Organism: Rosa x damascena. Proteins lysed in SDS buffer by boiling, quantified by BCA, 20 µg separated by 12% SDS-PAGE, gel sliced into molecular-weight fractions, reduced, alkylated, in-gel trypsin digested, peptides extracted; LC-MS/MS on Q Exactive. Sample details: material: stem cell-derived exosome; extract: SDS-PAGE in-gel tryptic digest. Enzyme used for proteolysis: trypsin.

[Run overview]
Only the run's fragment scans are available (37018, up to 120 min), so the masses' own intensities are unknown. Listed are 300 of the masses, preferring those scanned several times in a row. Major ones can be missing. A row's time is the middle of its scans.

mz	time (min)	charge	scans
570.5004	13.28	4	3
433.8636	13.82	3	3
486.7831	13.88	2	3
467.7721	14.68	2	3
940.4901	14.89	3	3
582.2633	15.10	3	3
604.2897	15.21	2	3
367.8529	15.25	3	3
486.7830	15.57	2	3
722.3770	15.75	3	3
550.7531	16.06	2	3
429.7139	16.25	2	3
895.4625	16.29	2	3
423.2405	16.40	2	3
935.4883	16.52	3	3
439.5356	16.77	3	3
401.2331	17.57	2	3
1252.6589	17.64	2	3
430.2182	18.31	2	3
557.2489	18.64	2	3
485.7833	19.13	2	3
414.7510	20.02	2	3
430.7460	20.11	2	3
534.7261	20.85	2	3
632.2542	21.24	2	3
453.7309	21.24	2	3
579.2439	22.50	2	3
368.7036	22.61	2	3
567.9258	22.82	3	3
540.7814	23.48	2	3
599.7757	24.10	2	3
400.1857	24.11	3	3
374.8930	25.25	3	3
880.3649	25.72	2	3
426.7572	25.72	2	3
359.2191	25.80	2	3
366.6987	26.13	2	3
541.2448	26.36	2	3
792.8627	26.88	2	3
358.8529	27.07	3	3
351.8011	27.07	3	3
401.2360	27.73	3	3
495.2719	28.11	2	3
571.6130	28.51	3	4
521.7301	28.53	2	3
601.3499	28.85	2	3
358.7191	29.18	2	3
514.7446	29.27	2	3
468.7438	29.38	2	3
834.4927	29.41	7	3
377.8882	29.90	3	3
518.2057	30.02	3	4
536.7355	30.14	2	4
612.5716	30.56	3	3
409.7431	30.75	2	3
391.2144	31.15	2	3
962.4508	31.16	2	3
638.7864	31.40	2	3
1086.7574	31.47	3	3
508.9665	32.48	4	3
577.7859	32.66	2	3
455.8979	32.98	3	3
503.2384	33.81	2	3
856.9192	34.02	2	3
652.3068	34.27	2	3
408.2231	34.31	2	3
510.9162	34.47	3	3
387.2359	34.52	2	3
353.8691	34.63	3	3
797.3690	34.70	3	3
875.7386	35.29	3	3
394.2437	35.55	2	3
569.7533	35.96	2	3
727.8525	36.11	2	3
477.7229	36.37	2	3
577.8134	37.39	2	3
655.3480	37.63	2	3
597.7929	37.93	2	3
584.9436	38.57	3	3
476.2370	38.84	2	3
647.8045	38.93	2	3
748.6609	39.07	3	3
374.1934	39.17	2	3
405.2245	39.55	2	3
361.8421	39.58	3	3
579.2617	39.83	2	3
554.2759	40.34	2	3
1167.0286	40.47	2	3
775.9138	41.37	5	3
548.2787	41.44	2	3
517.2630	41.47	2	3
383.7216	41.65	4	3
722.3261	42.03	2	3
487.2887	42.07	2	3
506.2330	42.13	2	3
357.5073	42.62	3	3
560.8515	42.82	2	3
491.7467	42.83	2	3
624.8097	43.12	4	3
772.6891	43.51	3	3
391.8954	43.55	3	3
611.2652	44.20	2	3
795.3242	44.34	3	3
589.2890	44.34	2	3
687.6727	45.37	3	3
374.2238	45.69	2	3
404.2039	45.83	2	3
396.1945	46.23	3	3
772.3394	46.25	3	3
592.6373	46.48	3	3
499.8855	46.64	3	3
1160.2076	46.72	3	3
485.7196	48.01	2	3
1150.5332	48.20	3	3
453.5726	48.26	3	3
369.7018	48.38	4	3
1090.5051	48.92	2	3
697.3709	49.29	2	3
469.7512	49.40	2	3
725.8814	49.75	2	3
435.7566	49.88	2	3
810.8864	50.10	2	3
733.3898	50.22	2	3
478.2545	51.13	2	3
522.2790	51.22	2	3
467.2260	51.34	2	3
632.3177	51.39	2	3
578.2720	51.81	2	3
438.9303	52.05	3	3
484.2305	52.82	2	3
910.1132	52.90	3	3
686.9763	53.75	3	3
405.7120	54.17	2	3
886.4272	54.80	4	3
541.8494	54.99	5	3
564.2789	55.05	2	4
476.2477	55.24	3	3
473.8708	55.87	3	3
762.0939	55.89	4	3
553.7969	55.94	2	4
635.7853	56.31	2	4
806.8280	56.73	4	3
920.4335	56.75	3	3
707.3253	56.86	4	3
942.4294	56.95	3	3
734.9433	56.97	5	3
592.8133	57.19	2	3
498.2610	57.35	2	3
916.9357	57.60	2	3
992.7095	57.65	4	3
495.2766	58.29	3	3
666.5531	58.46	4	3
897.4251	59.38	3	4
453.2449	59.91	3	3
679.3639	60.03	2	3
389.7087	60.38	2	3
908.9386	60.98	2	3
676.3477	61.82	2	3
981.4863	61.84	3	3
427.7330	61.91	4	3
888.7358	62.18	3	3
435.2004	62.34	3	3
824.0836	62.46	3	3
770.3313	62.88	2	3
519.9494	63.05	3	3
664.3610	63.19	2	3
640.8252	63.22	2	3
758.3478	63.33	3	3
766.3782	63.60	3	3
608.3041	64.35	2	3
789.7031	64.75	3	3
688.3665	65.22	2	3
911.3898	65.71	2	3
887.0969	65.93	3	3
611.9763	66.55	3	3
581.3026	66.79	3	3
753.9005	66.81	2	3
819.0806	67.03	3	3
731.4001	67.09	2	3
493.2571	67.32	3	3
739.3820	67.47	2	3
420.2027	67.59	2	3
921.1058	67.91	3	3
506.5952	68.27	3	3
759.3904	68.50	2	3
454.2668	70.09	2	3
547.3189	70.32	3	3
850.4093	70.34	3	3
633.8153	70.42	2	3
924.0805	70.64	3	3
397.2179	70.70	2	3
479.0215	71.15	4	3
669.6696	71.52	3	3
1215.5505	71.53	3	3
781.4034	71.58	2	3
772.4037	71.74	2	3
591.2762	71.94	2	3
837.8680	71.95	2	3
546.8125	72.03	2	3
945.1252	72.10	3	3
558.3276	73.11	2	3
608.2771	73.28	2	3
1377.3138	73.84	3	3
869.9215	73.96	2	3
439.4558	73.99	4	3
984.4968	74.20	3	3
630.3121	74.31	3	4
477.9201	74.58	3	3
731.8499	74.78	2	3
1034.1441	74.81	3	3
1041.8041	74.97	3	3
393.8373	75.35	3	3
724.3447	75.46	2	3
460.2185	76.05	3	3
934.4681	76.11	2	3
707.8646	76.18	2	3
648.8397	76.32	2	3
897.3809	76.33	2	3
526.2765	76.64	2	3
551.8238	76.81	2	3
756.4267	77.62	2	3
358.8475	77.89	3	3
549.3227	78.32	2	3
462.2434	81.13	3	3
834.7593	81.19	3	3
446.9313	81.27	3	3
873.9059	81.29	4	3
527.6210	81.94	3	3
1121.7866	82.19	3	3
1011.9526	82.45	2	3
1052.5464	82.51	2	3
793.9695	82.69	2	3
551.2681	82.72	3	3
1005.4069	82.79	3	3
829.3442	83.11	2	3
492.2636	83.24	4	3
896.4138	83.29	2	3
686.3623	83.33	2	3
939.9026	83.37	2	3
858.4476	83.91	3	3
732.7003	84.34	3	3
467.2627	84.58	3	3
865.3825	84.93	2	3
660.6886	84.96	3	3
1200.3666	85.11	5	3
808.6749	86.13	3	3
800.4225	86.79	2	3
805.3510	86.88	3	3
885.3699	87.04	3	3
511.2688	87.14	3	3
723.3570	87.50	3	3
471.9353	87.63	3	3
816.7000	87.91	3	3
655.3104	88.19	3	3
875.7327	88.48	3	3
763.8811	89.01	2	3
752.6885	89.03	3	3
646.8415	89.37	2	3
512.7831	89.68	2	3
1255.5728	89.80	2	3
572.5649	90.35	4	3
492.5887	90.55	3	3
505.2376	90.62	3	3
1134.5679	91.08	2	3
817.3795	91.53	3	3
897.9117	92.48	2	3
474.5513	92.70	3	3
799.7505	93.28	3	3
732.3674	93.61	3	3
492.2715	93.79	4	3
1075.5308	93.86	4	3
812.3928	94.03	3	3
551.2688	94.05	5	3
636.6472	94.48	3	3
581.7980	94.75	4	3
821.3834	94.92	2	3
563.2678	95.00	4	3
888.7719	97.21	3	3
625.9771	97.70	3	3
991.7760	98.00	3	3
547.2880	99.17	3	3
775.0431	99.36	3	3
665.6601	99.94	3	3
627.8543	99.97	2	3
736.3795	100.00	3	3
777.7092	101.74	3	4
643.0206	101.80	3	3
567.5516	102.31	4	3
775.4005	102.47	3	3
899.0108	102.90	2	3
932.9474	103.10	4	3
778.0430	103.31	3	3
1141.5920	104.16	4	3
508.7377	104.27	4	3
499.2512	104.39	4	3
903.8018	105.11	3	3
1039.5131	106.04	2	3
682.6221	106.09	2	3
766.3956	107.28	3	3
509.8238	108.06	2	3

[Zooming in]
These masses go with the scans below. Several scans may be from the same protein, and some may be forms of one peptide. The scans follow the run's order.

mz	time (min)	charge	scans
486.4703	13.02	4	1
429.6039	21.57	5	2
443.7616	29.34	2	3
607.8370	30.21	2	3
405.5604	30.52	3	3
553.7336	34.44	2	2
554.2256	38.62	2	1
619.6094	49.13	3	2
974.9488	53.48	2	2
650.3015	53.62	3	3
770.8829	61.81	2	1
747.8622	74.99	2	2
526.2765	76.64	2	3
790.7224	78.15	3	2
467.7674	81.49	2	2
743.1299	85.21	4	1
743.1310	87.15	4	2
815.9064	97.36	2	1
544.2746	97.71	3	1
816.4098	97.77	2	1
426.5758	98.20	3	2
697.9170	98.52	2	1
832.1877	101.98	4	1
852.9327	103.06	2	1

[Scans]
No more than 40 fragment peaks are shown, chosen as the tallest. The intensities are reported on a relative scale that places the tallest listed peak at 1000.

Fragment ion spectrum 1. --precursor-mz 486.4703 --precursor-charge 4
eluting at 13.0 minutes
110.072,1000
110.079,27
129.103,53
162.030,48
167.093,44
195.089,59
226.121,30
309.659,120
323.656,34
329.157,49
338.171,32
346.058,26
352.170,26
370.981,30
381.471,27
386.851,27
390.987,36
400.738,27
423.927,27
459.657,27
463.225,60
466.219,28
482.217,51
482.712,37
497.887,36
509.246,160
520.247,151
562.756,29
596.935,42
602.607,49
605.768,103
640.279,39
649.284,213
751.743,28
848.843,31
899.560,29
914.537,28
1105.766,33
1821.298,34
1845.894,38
Ion assignments:
110.072: imm(H)
167.093: a2
195.089: b2
323.656: b7++
329.157: y7++
463.225: y5
482.217: p-NH3++++
497.887: y15+++
509.246: b6
520.247: y6
602.607: y19+++
605.768: y12++
640.279: y7-NH3
649.284: y13++
Assignment: HGSGLGHSSSH(+57.02)GQHGSGSGR [very weak, 35%]

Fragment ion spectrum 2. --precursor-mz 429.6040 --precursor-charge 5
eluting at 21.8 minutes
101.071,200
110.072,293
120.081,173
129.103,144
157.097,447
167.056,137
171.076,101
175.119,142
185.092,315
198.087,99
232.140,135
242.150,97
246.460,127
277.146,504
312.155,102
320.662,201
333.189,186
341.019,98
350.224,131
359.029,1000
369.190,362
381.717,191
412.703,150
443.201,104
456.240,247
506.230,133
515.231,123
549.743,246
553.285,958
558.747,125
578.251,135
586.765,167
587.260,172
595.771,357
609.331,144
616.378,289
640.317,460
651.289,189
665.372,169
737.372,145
Ion assignments:
101.071: imm(Q)
110.072: imm(H)
171.076: a2
175.119: y1
232.140: y2
312.155: b3
443.201: b9++
506.230: b5
515.231: b11++
549.743: b12-H2O++
558.747: b12++
578.251: b13-H2O++
587.260: b13++
651.289: b14++
Assignment: (-17.03)-QSLGHGQHGSGSGQSPSPSRGR [strong, 90%]

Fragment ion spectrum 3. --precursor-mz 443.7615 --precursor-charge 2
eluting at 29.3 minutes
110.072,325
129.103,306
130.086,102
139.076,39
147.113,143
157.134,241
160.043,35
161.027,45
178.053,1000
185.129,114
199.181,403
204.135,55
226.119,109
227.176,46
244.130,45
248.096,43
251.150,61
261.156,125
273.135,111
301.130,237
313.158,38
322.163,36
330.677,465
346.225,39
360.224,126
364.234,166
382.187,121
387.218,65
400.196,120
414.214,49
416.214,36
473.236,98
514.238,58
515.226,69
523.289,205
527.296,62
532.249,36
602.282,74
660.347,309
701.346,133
Ion assignments:
110.072: imm(H)
129.103: y1-H2O
130.086: y1-NH3
147.113: y1
199.181: a2
227.176: b2
244.130: y2-NH3
251.150: internal IH
261.156: y2
273.135: internal HY-CO
301.130: internal HY
322.163: y5-NH3++
330.677: y5++
346.225: b3-H2O
360.224: y3
364.234: b3
387.218: y6++
400.196: internal HYV
414.214: internal IHY
514.238: internal HYVN
523.289: y4
527.296: b4
660.347: y5
Assignment: LIHYVNK [very strong, 99%]
From: Alpha-mannosidase (RchiOBHm_Chr2g0099201, A0A2P6RLT0, Rosa chinensis)

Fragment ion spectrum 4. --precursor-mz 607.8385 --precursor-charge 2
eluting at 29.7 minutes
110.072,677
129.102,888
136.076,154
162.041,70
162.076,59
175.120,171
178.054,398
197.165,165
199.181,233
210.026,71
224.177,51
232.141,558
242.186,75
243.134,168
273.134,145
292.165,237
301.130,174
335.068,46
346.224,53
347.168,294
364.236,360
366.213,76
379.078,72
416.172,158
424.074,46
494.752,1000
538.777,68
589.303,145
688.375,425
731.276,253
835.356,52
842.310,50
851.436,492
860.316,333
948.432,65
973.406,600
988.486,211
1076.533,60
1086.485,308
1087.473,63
Compared with scan 3, this peptide measures about 328.15 Da heavier. Recurring here: scan 3's b3. Shifted by that mass, divided by the ion's charge: that scan's y2 to 589.303 (y5 here), y3 to 688.375 (y6 here), y4 to 851.436 (y7 here), y5 to 988.486 (y8 here), y5++ to 494.752 (y8++ here).
Ion assignments:
110.072: imm(H)
136.076: imm(Y)
175.120: y1
199.181: a2
232.141: y2
273.134: internal HY-CO
301.130: internal HY
346.224: b3-H2O
347.168: y3
364.236: b3
494.752: y8++
589.303: y5
688.375: y6
851.436: y7
988.486: y8
Assignment: LIHYVNKDGR [very strong, 99%]
From: Alpha-mannosidase (RchiOBHm_Chr2g0099201, A0A2P6RLT0, Rosa chinensis)

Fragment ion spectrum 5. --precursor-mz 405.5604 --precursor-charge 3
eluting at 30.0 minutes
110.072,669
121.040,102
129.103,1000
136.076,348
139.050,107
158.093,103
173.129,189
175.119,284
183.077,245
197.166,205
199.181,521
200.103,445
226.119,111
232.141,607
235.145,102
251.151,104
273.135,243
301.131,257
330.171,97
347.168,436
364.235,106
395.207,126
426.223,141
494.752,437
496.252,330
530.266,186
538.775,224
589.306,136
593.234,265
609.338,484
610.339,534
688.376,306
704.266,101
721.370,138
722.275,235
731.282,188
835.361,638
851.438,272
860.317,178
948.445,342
Same neutral mass as scan 4, at another charge and at about the same time. The peaks in common include scan 4's b3, y1, y2, y3, y5, y6, y7 and y8++.
Ion assignments:
110.072: imm(H)
136.076: imm(Y)
158.093: y1-NH3
175.119: y1
199.181: a2
232.141: y2
330.171: y8+++
347.168: y3
364.235: b3
426.223: y7++
494.752: y8++
589.306: y5
688.376: y6
851.438: y7
Assignment: LIHYVNKDGR [very strong, 99%]
From: Alpha-mannosidase (RchiOBHm_Chr2g0099201, A0A2P6RLT0, Rosa chinensis)

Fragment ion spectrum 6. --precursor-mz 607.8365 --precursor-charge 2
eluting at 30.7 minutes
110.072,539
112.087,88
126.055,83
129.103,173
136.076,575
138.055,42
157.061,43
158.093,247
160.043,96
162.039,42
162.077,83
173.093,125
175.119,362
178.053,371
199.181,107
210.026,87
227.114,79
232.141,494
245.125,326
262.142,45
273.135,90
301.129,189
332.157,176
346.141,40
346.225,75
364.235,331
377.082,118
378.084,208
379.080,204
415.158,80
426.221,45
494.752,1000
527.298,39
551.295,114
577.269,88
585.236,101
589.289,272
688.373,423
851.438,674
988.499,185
The same neutral mass as scan 5, in a different charge state. Recurring here: scan 5's b3, y1, y2, y6, y7, y7++ and y8++.
Ion assignments:
110.072: imm(H)
112.087: imm(R-NH3)
136.076: imm(Y)
158.093: y1-NH3
175.119: y1
199.181: a2
232.141: y2
273.135: internal HY-CO
301.129: internal HY
346.225: b3-H2O
364.235: b3
426.221: y7++
494.752: y8++
527.298: b4
551.295: y9++
688.373: y6
851.438: y7
988.499: y8
Assignment: LIHYVNKDGR [very strong, 99%]
From: Alpha-mannosidase (RchiOBHm_Chr2g0099201, A0A2P6RLT0, Rosa chinensis)

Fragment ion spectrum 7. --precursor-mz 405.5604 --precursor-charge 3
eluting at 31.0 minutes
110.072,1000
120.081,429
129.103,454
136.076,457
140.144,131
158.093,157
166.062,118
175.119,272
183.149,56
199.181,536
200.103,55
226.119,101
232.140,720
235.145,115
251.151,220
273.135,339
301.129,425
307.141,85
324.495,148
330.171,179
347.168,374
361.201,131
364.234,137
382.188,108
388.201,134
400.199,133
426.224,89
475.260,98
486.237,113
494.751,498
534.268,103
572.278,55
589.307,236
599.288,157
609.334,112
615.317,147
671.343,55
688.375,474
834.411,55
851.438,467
The same precursor as scan 5. Recurring here: scan 5's y2, y3, y5, y6, y7, y7++, y8++ and y8+++.
Ion assignments:
110.072: imm(H)
136.076: imm(Y)
158.093: y1-NH3
175.119: y1
199.181: a2
232.140: y2
251.151: internal IH
273.135: internal HY-CO
301.129: internal HY
330.171: y8+++
347.168: y3
364.234: b3
400.199: internal HYV
426.224: y7++
475.260: y4
486.237: y8-NH3++
494.751: y8++
572.278: y5-NH3
589.307: y5
671.343: y6-NH3
688.375: y6
834.411: y7-NH3
851.438: y7
Assignment: LIHYVNKDGR [very strong, 99%]
From: Alpha-mannosidase (RchiOBHm_Chr2g0099201, A0A2P6RLT0, Rosa chinensis)

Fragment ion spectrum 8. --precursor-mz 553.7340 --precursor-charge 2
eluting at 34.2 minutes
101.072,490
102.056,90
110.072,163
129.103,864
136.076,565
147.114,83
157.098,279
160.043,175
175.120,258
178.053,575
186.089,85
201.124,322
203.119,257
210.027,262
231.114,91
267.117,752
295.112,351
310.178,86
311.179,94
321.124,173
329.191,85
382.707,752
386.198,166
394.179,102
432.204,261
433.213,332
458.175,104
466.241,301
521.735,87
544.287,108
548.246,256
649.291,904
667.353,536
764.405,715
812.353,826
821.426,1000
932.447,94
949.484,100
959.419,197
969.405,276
Ion assignments:
136.076: imm(Y)
175.120: y1
231.114: b2-CH4SO
267.117: a2
295.112: b2
394.179: b3-CH4SO
433.213: y4
458.175: b3
521.735: p-CH4SO++
548.246: y5
649.291: y6
812.353: y7
959.419: y8
Assignment: M(+15.99)FYTDSNGR [very strong, 99%]
From: Alpha-mannosidase (RchiOBHm_Chr2g0099201, A0A2P6RLT0, Rosa chinensis)

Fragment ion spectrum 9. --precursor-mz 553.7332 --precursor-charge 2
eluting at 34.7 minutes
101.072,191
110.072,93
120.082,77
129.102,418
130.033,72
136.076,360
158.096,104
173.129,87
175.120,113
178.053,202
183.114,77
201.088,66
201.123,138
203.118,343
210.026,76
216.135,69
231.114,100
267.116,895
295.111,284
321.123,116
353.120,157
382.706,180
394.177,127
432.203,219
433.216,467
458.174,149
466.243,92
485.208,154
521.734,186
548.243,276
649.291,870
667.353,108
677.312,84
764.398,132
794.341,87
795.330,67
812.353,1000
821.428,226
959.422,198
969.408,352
Same precursor as scan 8. Shared peaks include that scan's b2, b3, y1, y4, y5, y6, y7 and y8.
Ion assignments:
120.082: imm(F)
136.076: imm(Y)
175.120: y1
231.114: b2-CH4SO
267.116: a2
295.111: b2
394.177: b3-CH4SO
433.216: y4
458.174: b3
521.734: p-CH4SO++
548.243: y5
649.291: y6
794.341: y7-H2O
795.330: y7-NH3
812.353: y7
959.422: y8
Assignment: M(+15.99)FYTDSNGR [very strong, 99%]
From: Alpha-mannosidase (RchiOBHm_Chr2g0099201, A0A2P6RLT0, Rosa chinensis)

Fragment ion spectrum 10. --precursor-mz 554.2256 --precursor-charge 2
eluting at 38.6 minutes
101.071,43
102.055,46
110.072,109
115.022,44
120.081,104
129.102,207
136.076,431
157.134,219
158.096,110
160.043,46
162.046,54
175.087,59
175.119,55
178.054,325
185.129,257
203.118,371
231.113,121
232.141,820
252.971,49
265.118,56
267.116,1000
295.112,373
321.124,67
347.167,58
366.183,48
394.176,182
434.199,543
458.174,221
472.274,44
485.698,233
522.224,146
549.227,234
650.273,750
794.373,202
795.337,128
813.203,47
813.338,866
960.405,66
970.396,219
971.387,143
Relative to scan 8, this peptide measures about 0.98 Da heavier. Shared peaks include that scan's b2, b3 and y1. Shifted by that mass: that scan's y4 to 434.199, y5 to 549.227, y6 to 650.273, y7 to 813.338, y8 to 960.405.
Ion assignments:
120.081: imm(F)
136.076: imm(Y)
175.119: y1
231.113: b2-CH4SO
232.141: y2
265.118: internal YT
267.116: a2
295.112: b2
347.167: y3
394.176: b3-CH4SO
434.199: y4
458.174: b3
522.224: p-CH4SO++
549.227: y5
650.273: y6
813.338: y7
960.405: y8
Assignment: M(+15.99)FYTDSN(+0.98)GR [very strong, 99%]
From: Alpha-mannosidase (RchiOBHm_Chr2g0099201, A0A2P6RLT0, Rosa chinensis)

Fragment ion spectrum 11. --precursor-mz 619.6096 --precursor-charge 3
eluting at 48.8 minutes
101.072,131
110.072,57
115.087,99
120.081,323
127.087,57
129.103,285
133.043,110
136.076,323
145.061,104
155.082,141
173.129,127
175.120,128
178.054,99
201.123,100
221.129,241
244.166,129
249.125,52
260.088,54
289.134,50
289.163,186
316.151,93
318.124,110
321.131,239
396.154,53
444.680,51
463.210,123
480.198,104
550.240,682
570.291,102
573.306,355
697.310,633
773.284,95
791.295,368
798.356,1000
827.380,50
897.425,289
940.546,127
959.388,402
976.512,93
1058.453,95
Ion assignments:
101.072: imm(Q)
120.081: imm(F)
133.043: imm(C(cam))
145.061: b2
173.129: internal VT-CO
175.120: y1
201.123: internal VT
221.129: internal TF-CO
249.125: internal TF
260.088: b3
289.134: internal C(+57.02)K
318.124: y2-NH3
396.154: b7++
444.680: b8++
463.210: y3
480.198: b9++
550.240: y4
697.310: y5
773.284: b7-H2O
791.295: b7
798.356: y6
897.425: y7
959.388: b9
1058.453: b10
Assignment: SGDQC(+57.02)KDPAVTFSQC(+57.02)R isolated at M+1 [very strong, 99%]
From: Alpha-mannosidase (RchiOBHm_Chr2g0099201, A0A2P6RLT0, Rosa chinensis)

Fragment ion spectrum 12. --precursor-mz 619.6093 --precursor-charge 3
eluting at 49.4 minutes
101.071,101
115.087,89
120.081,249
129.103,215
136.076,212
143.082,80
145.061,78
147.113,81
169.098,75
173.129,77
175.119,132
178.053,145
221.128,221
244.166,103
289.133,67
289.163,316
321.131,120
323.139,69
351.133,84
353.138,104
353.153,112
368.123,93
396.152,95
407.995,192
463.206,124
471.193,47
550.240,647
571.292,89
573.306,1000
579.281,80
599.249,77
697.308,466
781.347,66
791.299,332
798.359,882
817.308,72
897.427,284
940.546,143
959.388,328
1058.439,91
Ion assignments:
101.071: imm(Q)
120.081: imm(F)
145.061: b2
169.098: internal PA
175.119: y1
289.133: internal C(+57.02)K
396.152: b7++
463.206: y3
471.193: b9-H2O++
550.240: y4
697.308: y5
791.299: b7
798.359: y6
897.427: y7
959.388: b9
Assignment: SGDQC(+57.02)KDPAVTFSQC(+57.02)R isolated at M+1 [very strong, 99%]
From: Alpha-mannosidase (RchiOBHm_Chr2g0099201, A0A2P6RLT0, Rosa chinensis)

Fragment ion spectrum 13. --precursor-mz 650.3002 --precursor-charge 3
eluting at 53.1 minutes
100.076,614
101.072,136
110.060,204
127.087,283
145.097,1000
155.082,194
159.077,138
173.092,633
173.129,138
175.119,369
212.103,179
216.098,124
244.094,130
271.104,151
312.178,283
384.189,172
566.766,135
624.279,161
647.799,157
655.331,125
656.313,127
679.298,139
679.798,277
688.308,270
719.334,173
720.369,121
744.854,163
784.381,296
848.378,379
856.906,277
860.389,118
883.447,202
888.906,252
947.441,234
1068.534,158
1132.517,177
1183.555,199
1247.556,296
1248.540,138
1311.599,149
Ion assignments:
101.072: imm(Q)
145.097: a2
155.082: b2-H2O
159.077: internal TG
173.092: b2
175.119: y1
212.103: b3-H2O
216.098: internal TGG
244.094: internal QD
312.178: y2
566.766: y9++
624.279: y10++
655.331: y5-CH4SO
656.313: y11-CH4SO++
679.298: y11-H2O++
679.798: y11-NH3++
688.308: y11++
719.334: y5
744.854: y12++
784.381: y6-CH4SO
848.378: y6
856.906: y16-CH4SO++
860.389: y15++
883.447: y7-CH4SO
888.906: y16++
947.441: y7
1132.517: y9
1183.555: y10-CH4SO
1247.556: y10
Assignment: ATGGSSIQDGQVEM(+15.99)M(+15.99)LHR [very strong, 99%]
From: Alpha-mannosidase (RchiOBHm_Chr2g0099201, A0A2P6RLT0, Rosa chinensis)

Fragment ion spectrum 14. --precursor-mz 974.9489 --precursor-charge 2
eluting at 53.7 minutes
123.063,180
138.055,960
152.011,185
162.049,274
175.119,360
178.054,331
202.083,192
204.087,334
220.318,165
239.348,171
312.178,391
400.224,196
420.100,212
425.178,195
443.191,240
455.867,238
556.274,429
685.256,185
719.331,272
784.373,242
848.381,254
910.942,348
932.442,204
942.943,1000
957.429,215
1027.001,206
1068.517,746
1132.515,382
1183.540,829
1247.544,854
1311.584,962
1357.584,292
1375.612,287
Ion assignments:
175.119: y1
202.083: internal GGS
312.178: y2
443.191: b6-H2O
556.274: b7-H2O
719.331: y5
848.381: y6
1132.515: y9
1247.544: y10
1357.584: y11-H2O
1375.612: y11
Assignment: ATGGSSIQDGQVEM(+31.99)MLHR [very weak, 20%]; or ATGGSSIQDGQVEMM(+31.99)LHR [very weak, 15%]
From: Alpha-mannosidase (RchiOBHm_Chr2g0099201, A0A2P6RLT0, Rosa chinensis), if the peptide is right

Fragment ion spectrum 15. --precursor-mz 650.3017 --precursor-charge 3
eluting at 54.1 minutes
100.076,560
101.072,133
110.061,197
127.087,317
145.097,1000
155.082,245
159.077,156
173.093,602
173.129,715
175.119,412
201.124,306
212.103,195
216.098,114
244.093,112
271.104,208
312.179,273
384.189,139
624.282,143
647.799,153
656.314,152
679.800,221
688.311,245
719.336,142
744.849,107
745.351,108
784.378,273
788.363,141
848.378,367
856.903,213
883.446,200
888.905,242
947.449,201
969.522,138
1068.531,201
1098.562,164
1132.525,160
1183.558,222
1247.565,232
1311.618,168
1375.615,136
Same precursor as scan 13. Recurring here: scan 13's y6, y7, y9, y10, y10++, y11++, y12++ and y16++.
Ion assignments:
101.072: imm(Q)
145.097: a2
155.082: b2-H2O
159.077: internal TG
173.093: b2
173.129: internal SI-CO
175.119: y1
201.124: internal SI
212.103: b3-H2O
216.098: internal TGG
244.093: internal QD
312.179: y2
624.282: y10++
656.314: y11-CH4SO++
679.800: y11-NH3++
688.311: y11++
719.336: y5
744.849: y12++
745.351: y12++ iso1
784.378: y6-CH4SO
788.363: y13++
848.378: y6
856.903: y16-CH4SO++
883.446: y7-CH4SO
888.905: y16++
947.449: y7
1068.531: y9-CH4SO
1132.525: y9
1183.558: y10-CH4SO
1247.565: y10
1311.618: y11-CH4SO
1375.615: y11
Assignment: ATGGSSIQDGQVEM(+15.99)M(+15.99)LHR [very strong, 99%]
From: Alpha-mannosidase (RchiOBHm_Chr2g0099201, A0A2P6RLT0, Rosa chinensis)

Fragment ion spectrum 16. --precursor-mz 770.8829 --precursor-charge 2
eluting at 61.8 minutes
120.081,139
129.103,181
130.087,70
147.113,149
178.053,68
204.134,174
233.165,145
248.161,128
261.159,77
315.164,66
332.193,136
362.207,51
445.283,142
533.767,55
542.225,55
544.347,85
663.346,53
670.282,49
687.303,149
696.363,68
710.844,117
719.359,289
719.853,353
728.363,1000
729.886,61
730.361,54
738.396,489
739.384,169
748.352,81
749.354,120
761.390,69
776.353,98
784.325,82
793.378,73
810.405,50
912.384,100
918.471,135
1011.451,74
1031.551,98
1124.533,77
Ion assignments: none
Assignment: unknown

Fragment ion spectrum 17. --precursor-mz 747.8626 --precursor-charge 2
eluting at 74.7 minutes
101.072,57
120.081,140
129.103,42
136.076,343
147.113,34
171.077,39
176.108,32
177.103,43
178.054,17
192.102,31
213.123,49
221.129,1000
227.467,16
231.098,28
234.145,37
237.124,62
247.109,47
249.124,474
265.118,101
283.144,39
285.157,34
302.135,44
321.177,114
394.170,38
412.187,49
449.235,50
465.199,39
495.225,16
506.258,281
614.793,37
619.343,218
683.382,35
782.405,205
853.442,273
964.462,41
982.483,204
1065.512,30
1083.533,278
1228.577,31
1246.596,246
Ion assignments:
101.072: imm(Q)
120.081: imm(F)
129.103: y1-H2O
136.076: imm(Y)
147.113: y1
221.129: a2
231.098: internal TE
234.145: y2
237.124: internal YT-CO
247.109: internal YT-H2O
249.124: b2
265.118: internal YT
302.135: internal TEA
321.177: y3
412.187: b3
449.235: y4
465.199: internal YTEA
495.225: b4-H2O
506.258: y5
614.793: y11-H2O++
619.343: y6
782.405: y7
853.442: y8
982.483: y9
1083.533: y10
1228.577: y11-H2O
1246.596: y11
Assignment: TFYTEAYLGQSSK [very strong, 99%]
From: Alpha-mannosidase (RchiOBHm_Chr2g0099201, A0A2P6RLT0, Rosa chinensis)

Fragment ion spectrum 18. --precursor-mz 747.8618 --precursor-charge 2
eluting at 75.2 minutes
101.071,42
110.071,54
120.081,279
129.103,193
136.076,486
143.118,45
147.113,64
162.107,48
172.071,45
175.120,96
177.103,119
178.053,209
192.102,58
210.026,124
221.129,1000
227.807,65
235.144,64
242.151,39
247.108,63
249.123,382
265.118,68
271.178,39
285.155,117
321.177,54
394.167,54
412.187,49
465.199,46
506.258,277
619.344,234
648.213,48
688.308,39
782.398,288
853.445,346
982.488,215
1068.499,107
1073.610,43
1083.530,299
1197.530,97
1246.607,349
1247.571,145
The same precursor as scan 17. Recurring here: that scan's y3, y5, y6, y7, y8, y9, y10 and y11.
Ion assignments:
101.071: imm(Q)
120.081: imm(F)
129.103: y1-H2O
136.076: imm(Y)
147.113: y1
221.129: a2
247.108: internal YT-H2O
249.123: b2
265.118: internal YT
321.177: y3
412.187: b3
465.199: internal YTEA
506.258: y5
619.344: y6
782.398: y7
853.445: y8
982.488: y9
1083.530: y10
1246.607: y11
Assignment: TFYTEAYLGQSSK [very strong, 99%]
From: Alpha-mannosidase (RchiOBHm_Chr2g0099201, A0A2P6RLT0, Rosa chinensis)

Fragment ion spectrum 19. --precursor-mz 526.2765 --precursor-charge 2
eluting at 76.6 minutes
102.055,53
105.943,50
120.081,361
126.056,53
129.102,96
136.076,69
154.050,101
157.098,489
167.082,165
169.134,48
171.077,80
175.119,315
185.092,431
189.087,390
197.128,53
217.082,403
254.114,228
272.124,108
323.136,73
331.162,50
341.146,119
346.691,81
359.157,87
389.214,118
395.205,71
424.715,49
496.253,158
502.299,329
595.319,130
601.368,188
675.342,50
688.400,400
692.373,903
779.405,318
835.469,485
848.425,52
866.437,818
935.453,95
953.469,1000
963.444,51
Ion assignments:
102.055: imm(E)
120.081: imm(F)
175.119: y1
189.087: a2
217.082: b2
389.214: y3
502.299: y4
601.368: y5
688.400: y6
835.469: y7
Assignment: SEFSVLVDR [very strong, 99%]
From: Alpha-mannosidase (RchiOBHm_Chr2g0099201, A0A2P6RLT0, Rosa chinensis)

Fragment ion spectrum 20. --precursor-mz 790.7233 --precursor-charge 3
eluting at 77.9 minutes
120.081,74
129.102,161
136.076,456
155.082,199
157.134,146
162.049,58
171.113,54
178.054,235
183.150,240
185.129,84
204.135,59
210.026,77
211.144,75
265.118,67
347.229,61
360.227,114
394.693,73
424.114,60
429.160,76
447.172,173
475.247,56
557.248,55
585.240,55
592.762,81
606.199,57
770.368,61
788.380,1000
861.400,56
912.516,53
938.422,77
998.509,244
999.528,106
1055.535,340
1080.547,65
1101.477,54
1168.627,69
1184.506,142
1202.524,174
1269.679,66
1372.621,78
Ion assignments:
129.102: y1-H2O
136.076: imm(Y)
155.082: internal GP
171.113: internal IG
183.150: internal PI-CO
204.135: y2
211.144: internal PI
265.118: internal YT
360.227: y4
394.693: y8++
429.160: internal PTDD
475.247: y5
592.762: b10-H2O++
770.368: y8-H2O
788.380: y8
938.422: b8
998.509: y10
1055.535: y11
1101.477: b9
1168.627: y12
1184.506: b10-H2O
1202.524: b10
1269.679: y13
1372.621: b12
Assignment: DKEHAEVEYTIGPIPTDDGVGK [strong, 90%]
From: Alpha-mannosidase (RchiOBHm_Chr2g0099201, A0A2P6RLT0, Rosa chinensis)

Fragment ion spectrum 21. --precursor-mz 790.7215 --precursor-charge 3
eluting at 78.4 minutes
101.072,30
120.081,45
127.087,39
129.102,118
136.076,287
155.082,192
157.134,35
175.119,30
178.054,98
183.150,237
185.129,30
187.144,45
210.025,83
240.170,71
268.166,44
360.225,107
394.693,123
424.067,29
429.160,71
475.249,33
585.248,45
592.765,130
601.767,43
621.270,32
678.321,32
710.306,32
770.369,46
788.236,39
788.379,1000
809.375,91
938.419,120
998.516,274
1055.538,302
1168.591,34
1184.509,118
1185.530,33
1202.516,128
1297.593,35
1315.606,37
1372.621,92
The same precursor as scan 20. Shared peaks include that scan's b10, b12, y4, y5, y8, y8++, y10 and y11.
Ion assignments:
127.087: internal GP-CO
129.102: y1-H2O
136.076: imm(Y)
155.082: internal GP
268.166: internal IGP
360.225: y4
394.693: y8++
429.160: internal PTDD
475.249: y5
585.248: internal PTDDGV
592.765: b10-H2O++
601.767: b10++
678.321: b12-NH3++
710.306: b6
770.369: y8-H2O
788.379: y8
809.375: b7
938.419: b8
998.516: y10
1055.538: y11
1184.509: b10-H2O
1185.530: b10-NH3
1202.516: b10
1297.593: b11-H2O
1315.606: b11
1372.621: b12
Assignment: DKEHAEVEYTIGPIPTDDGVGK [strong, 90%]
From: Alpha-mannosidase (RchiOBHm_Chr2g0099201, A0A2P6RLT0, Rosa chinensis)

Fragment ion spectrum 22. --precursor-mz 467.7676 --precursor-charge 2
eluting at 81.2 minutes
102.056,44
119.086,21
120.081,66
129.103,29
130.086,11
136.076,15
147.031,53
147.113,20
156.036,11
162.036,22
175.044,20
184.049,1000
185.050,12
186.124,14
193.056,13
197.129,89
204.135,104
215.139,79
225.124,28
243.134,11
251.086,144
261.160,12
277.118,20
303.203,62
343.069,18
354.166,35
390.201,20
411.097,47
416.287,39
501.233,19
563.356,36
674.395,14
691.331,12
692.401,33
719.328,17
Ion assignments:
102.056: a1
120.081: imm(F)
129.103: y1-H2O
130.086: y1-NH3
147.113: y1
186.124: y2-H2O
204.135: y2
215.139: a2
225.124: b2-H2O
243.134: b2
303.203: y3
354.166: b3-H2O
390.201: internal LEF
416.287: y4
501.233: b4-H2O
563.356: y5
674.395: y6-H2O
692.401: y6
Assignment: ELEFLVGK [very strong, 99%]
From: Alpha-mannosidase (RchiOBHm_Chr2g0099201, A0A2P6RLT0, Rosa chinensis)

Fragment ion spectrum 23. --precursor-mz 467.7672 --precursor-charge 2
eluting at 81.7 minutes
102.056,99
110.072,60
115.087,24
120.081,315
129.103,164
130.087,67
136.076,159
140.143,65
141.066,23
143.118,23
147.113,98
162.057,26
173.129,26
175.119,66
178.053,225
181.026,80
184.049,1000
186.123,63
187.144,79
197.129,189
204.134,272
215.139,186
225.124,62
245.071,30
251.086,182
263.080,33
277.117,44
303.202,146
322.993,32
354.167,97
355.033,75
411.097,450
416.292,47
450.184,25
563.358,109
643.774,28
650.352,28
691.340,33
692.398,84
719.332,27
The same precursor as scan 22. Shared peaks include scan 22's y1, y2, y3, y4, y5 and y6.
Ion assignments:
102.056: a1
120.081: imm(F)
129.103: y1-H2O
130.087: y1-NH3
147.113: y1
186.123: y2-H2O
204.134: y2
215.139: a2
225.124: b2-H2O
303.202: y3
354.167: b3-H2O
416.292: y4
563.358: y5
692.398: y6
Assignment: ELEFLVGK [very strong, 99%]
From: Alpha-mannosidase (RchiOBHm_Chr2g0099201, A0A2P6RLT0, Rosa chinensis)

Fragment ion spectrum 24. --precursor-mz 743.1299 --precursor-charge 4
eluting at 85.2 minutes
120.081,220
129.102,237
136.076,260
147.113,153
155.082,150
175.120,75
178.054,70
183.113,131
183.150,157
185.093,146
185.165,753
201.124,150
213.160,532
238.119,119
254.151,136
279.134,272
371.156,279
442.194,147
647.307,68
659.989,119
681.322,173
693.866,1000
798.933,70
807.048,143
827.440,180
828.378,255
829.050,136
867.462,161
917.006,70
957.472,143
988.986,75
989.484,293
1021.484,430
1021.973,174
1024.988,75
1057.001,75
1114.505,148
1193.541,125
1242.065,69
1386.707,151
Ion assignments:
136.076: imm(Y)
175.120: y1
693.866: y13++
798.933: y15++
827.440: y16++
1386.707: y13
Assignment: DKEHAEVEYTIGPIPTDDGVGKEVITR isolated at M+1 [weak, 60%]
From: Alpha-mannosidase (RchiOBHm_Chr2g0099201, A0A2P6RLT0, Rosa chinensis), if the peptide is right

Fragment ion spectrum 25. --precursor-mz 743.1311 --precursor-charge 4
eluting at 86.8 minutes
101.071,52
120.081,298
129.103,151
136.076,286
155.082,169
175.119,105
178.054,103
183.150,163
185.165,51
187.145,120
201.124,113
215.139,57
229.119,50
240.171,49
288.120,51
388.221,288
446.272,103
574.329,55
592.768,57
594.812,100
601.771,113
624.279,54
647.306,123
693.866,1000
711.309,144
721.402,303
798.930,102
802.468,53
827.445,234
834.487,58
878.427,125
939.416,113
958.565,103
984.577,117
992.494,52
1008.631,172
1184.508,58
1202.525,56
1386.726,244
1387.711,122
Ion assignments:
136.076: imm(Y)
155.082: internal GP
175.119: y1
187.145: internal TI-CO
201.124: internal EV-CO
215.139: internal TI
229.119: internal EV
592.768: b10-H2O++
594.812: y11++
601.771: b10++
693.866: y13++
798.930: y15++
802.468: y7
827.445: y16++
958.565: y9
1184.508: b10-H2O
1202.525: b10
1386.726: y13
Assignment: DKEHAEVEYTIGPIPTDDGVGKEVITR isolated at M+1 [strong, 90%]
From: Alpha-mannosidase (RchiOBHm_Chr2g0099201, A0A2P6RLT0, Rosa chinensis)

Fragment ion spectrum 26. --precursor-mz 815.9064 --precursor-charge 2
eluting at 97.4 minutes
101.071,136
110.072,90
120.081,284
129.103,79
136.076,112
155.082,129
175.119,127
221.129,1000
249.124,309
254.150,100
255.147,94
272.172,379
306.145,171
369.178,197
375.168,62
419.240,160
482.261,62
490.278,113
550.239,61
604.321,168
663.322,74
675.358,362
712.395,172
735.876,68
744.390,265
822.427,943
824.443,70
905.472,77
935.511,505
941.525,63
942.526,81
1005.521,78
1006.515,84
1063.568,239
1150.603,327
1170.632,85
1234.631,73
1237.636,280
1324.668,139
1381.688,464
Ion assignments:
101.071: imm(Q)
120.081: imm(F)
175.119: y1
221.129: a2
249.124: b2
255.147: y2-NH3
272.172: y2
306.145: b3
375.168: b4-H2O
419.240: y3
490.278: y4
604.321: y5
675.358: y6
822.427: y7
935.511: y8
1063.568: y9
1150.603: y10
1237.636: y11
1324.668: y12
1381.688: y13
Assignment: TFGSSSQIFANAFPR isolated at M+1 [very strong, 99%]
From: Alpha-mannosidase (RchiOBHm_Chr2g0099201, A0A2P6RLT0, Rosa chinensis)

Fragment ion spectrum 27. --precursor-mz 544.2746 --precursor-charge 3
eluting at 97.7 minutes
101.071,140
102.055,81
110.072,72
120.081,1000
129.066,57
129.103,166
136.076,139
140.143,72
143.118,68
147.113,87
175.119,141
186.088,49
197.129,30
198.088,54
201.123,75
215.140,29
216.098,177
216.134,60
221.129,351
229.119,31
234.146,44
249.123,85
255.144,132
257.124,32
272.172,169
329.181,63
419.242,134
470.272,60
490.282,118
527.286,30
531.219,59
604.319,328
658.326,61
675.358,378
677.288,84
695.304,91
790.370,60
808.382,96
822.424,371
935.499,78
Ion assignments:
101.071: imm(Q)
120.081: imm(F)
175.119: y1
186.088: internal AN
198.088: internal SQ-H2O
216.098: internal SQ
221.129: a2
249.123: b2
255.144: y2-NH3
257.124: internal ANA
272.172: y2
329.181: internal SQI
419.242: y3
490.282: y4
604.319: y5
658.326: y6-NH3
675.358: y6
677.288: b7-H2O
695.304: b7
790.370: b8-H2O
808.382: b8
822.424: y7
935.499: y8
Assignment: TFGSSSQIFANAFPR isolated at M+1 [very strong, 99%]
From: Alpha-mannosidase (RchiOBHm_Chr2g0099201, A0A2P6RLT0, Rosa chinensis)

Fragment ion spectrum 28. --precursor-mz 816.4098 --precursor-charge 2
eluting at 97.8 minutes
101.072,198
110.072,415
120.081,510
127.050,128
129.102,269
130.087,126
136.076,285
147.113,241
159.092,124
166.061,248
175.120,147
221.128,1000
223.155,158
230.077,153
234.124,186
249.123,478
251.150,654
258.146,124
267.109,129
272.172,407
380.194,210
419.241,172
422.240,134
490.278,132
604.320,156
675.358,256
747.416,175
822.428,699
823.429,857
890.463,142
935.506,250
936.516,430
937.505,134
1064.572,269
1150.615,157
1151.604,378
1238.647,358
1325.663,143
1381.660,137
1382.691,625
Ion assignments:
101.072: imm(Q)
120.081: imm(F)
175.120: y1
221.128: a2
249.123: b2
272.172: y2
419.241: y3
490.278: y4
604.320: y5
675.358: y6
822.428: y7
823.429: y7 iso1
935.506: y8
936.516: y8 iso1
Assignment: TFGSSSQIFANAFPR isolated at M+2 [strong, 95%]
From: Alpha-mannosidase (RchiOBHm_Chr2g0099201, A0A2P6RLT0, Rosa chinensis)

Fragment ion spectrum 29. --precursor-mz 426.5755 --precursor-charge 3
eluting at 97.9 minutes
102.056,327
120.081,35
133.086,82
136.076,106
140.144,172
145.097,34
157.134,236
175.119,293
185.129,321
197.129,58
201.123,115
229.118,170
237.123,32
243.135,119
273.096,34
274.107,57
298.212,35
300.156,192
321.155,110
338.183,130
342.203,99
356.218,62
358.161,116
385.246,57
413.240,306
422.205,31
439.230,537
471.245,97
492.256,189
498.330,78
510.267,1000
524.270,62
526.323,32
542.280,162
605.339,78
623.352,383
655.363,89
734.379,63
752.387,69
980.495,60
Ion assignments:
102.056: imm(E)
136.076: imm(Y)
157.134: a2
175.119: y1
185.129: b2
201.123: internal LD-CO
229.118: internal LD
243.135: internal LE
298.212: b3
300.156: internal ALD
321.155: y2-NH3
338.183: y2
342.203: internal LDL
356.218: internal LEI
358.161: internal DLE
385.246: a4
413.240: b4
422.205: y3-NH3
439.230: y3
471.245: internal LDLE
492.256: y4-H2O
498.330: a5
510.267: y4
526.323: b5
605.339: y5-H2O
623.352: y5
655.363: b6
734.379: y6-H2O
752.387: y6
980.495: y8
Assignment: LALDLEIATYR [moderate, 65%]; or LALDIEIATYR [very weak, 35%]

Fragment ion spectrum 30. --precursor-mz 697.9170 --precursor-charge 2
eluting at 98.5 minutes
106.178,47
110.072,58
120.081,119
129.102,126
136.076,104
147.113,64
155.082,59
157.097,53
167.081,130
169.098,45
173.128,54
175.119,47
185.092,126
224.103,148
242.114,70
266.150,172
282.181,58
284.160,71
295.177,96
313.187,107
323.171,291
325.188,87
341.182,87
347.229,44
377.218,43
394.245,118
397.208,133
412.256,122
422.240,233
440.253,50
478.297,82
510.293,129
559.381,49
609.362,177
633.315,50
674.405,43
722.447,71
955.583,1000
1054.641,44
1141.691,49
Ion assignments:
129.102: a2
147.113: y1
155.082: internal GP
157.097: b2
167.081: internal PS-H2O
169.098: internal PA
185.092: internal PS
224.103: internal GPS-H2O
242.114: internal GPS
266.150: internal PSV-H2O
282.181: internal PAI
284.160: internal PSV
313.187: a4
323.171: b4-H2O
341.182: b4
347.229: y3
394.245: y7++
397.208: internal PAID
412.256: a5
422.240: b5-H2O
440.253: b5
478.297: y9++
510.293: internal PAIDL
559.381: y5
609.362: internal PAIDLV
674.405: y6
955.583: y9
1054.641: y10
1141.691: y11
Assignment: VGPSVPAIDLVLSK [very strong, 99%]
From: Putative nepenthesin (RchiOBHm_Chr4g0417971, A0A2P6QX95, Rosa chinensis)

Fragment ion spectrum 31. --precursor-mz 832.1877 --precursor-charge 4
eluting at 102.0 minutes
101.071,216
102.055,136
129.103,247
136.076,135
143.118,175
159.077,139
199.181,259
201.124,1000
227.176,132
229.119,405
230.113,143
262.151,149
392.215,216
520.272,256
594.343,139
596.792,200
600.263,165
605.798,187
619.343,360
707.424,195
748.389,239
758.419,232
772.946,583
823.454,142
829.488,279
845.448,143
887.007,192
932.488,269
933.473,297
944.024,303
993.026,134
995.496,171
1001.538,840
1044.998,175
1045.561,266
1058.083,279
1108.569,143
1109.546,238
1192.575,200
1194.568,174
Ion assignments:
199.181: a2
227.176: b2
262.151: y2
596.792: b11-NH3++
758.419: y7
823.454: b7
845.448: y8
932.488: y9
1045.561: y10
1108.569: b10
1192.575: b11-NH3
Assignment: IITHPNFNGNTLDNDIM(+15.99)LIKLSSPATLNSR [strong, 90%]
From: Trypsin (P00761, Sus scrofa), a common contaminant

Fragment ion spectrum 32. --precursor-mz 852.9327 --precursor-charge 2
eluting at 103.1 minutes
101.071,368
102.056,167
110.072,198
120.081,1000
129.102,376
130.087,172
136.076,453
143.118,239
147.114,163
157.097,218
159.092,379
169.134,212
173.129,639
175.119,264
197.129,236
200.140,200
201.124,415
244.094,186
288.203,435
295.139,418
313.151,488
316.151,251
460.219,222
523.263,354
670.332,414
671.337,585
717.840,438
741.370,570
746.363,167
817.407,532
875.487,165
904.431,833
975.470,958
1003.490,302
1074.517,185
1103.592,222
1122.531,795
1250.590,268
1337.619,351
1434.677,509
Ion assignments:
101.071: imm(Q)
120.081: imm(F)
129.102: a2
136.076: imm(Y)
157.097: b2
175.119: y1
295.139: internal PSQ-H2O
313.151: internal PSQ
460.219: internal PSQF
523.263: y4
670.332: y5
671.337: y5 iso1
717.840: y12++
741.370: y6
904.431: y7
975.470: y8
1122.531: y9
1250.590: y10
1337.619: y11
1434.677: y12
Assignment: VGLPSQFAYAFSFNR isolated at M+1 [very strong, 99%]
From: Putative nepenthesin (RchiOBHm_Chr4g0417971, A0A2P6QX95, Rosa chinensis)

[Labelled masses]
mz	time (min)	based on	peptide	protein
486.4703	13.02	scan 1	HGSGLGHSSSH(+57.02)GQHGSGSGR (only a guess)	-
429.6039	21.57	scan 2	(-17.03)-QSLGHGQHGSGSGQSPSPSRGR	-
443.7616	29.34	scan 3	LIHYVNK	Alpha-mannosidase (A0A2P6RLT0)
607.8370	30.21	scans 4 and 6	LIHYVNKDGR	Alpha-mannosidase (A0A2P6RLT0)
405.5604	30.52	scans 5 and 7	LIHYVNKDGR	Alpha-mannosidase (A0A2P6RLT0)
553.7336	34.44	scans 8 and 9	M(+15.99)FYTDSNGR	Alpha-mannosidase (A0A2P6RLT0)
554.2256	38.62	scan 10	M(+15.99)FYTDSN(+0.98)GR	Alpha-mannosidase (A0A2P6RLT0)
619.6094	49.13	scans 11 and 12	SGDQC(+57.02)KDPAVTFSQC(+57.02)R isolated at M+1	Alpha-mannosidase (A0A2P6RLT0)
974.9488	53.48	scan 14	ATGGSSIQDGQVEM(+31.99)MLHR (only a guess)	Alpha-mannosidase (A0A2P6RLT0), if the peptide is right
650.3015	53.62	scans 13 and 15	ATGGSSIQDGQVEM(+15.99)M(+15.99)LHR	Alpha-mannosidase (A0A2P6RLT0)
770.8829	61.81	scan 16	not assigned	-
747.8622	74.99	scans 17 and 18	TFYTEAYLGQSSK	Alpha-mannosidase (A0A2P6RLT0)
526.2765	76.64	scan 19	SEFSVLVDR	Alpha-mannosidase (A0A2P6RLT0)
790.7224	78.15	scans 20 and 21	DKEHAEVEYTIGPIPTDDGVGK	Alpha-mannosidase (A0A2P6RLT0)
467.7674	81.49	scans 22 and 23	ELEFLVGK	Alpha-mannosidase (A0A2P6RLT0)
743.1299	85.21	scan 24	DKEHAEVEYTIGPIPTDDGVGKEVITR isolated at M+1 (uncertain)	Alpha-mannosidase (A0A2P6RLT0), if the peptide is right
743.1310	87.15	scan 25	DKEHAEVEYTIGPIPTDDGVGKEVITR isolated at M+1	Alpha-mannosidase (A0A2P6RLT0)
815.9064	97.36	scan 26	TFGSSSQIFANAFPR isolated at M+1	Alpha-mannosidase (A0A2P6RLT0)
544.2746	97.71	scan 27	TFGSSSQIFANAFPR isolated at M+1	Alpha-mannosidase (A0A2P6RLT0)
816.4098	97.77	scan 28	TFGSSSQIFANAFPR isolated at M+2	Alpha-mannosidase (A0A2P6RLT0)
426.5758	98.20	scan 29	LALDLEIATYR (I or L uncertain)	-
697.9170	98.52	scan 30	VGPSVPAIDLVLSK	Putative nepenthesin (A0A2P6QX95)
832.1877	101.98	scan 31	IITHPNFNGNTLDNDIM(+15.99)LIKLSSPATLNSR	Trypsin (P00761) of Sus scrofa, a contaminant
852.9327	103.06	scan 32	VGLPSQFAYAFSFNR isolated at M+1	Putative nepenthesin (A0A2P6QX95)

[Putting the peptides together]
- Scans 3, 4, 5, 6, 7, 8, 9, 10, 11, 12, 13, 15, 17, 18, 19, 20, 21, 22, 23, 25, 26, 27 and 28: 11 peptides of Alpha-mannosidase (RchiOBHm_Chr2g0099201, A0A2P6RLT0, Rosa chinensis). These scans cover residues 220-234, 310-319, 385-392, 454-469, 540-552, 697-723, 733-741 and 780-806 of its 1005 residues. Scans 14 and 24 may belong here too.
- Scans 30 and 32: 2 peptides of Putative nepenthesin (RchiOBHm_Chr4g0417971, A0A2P6QX95, Rosa chinensis). These scans cover residues 190-204 and 348-361 of its 439 residues.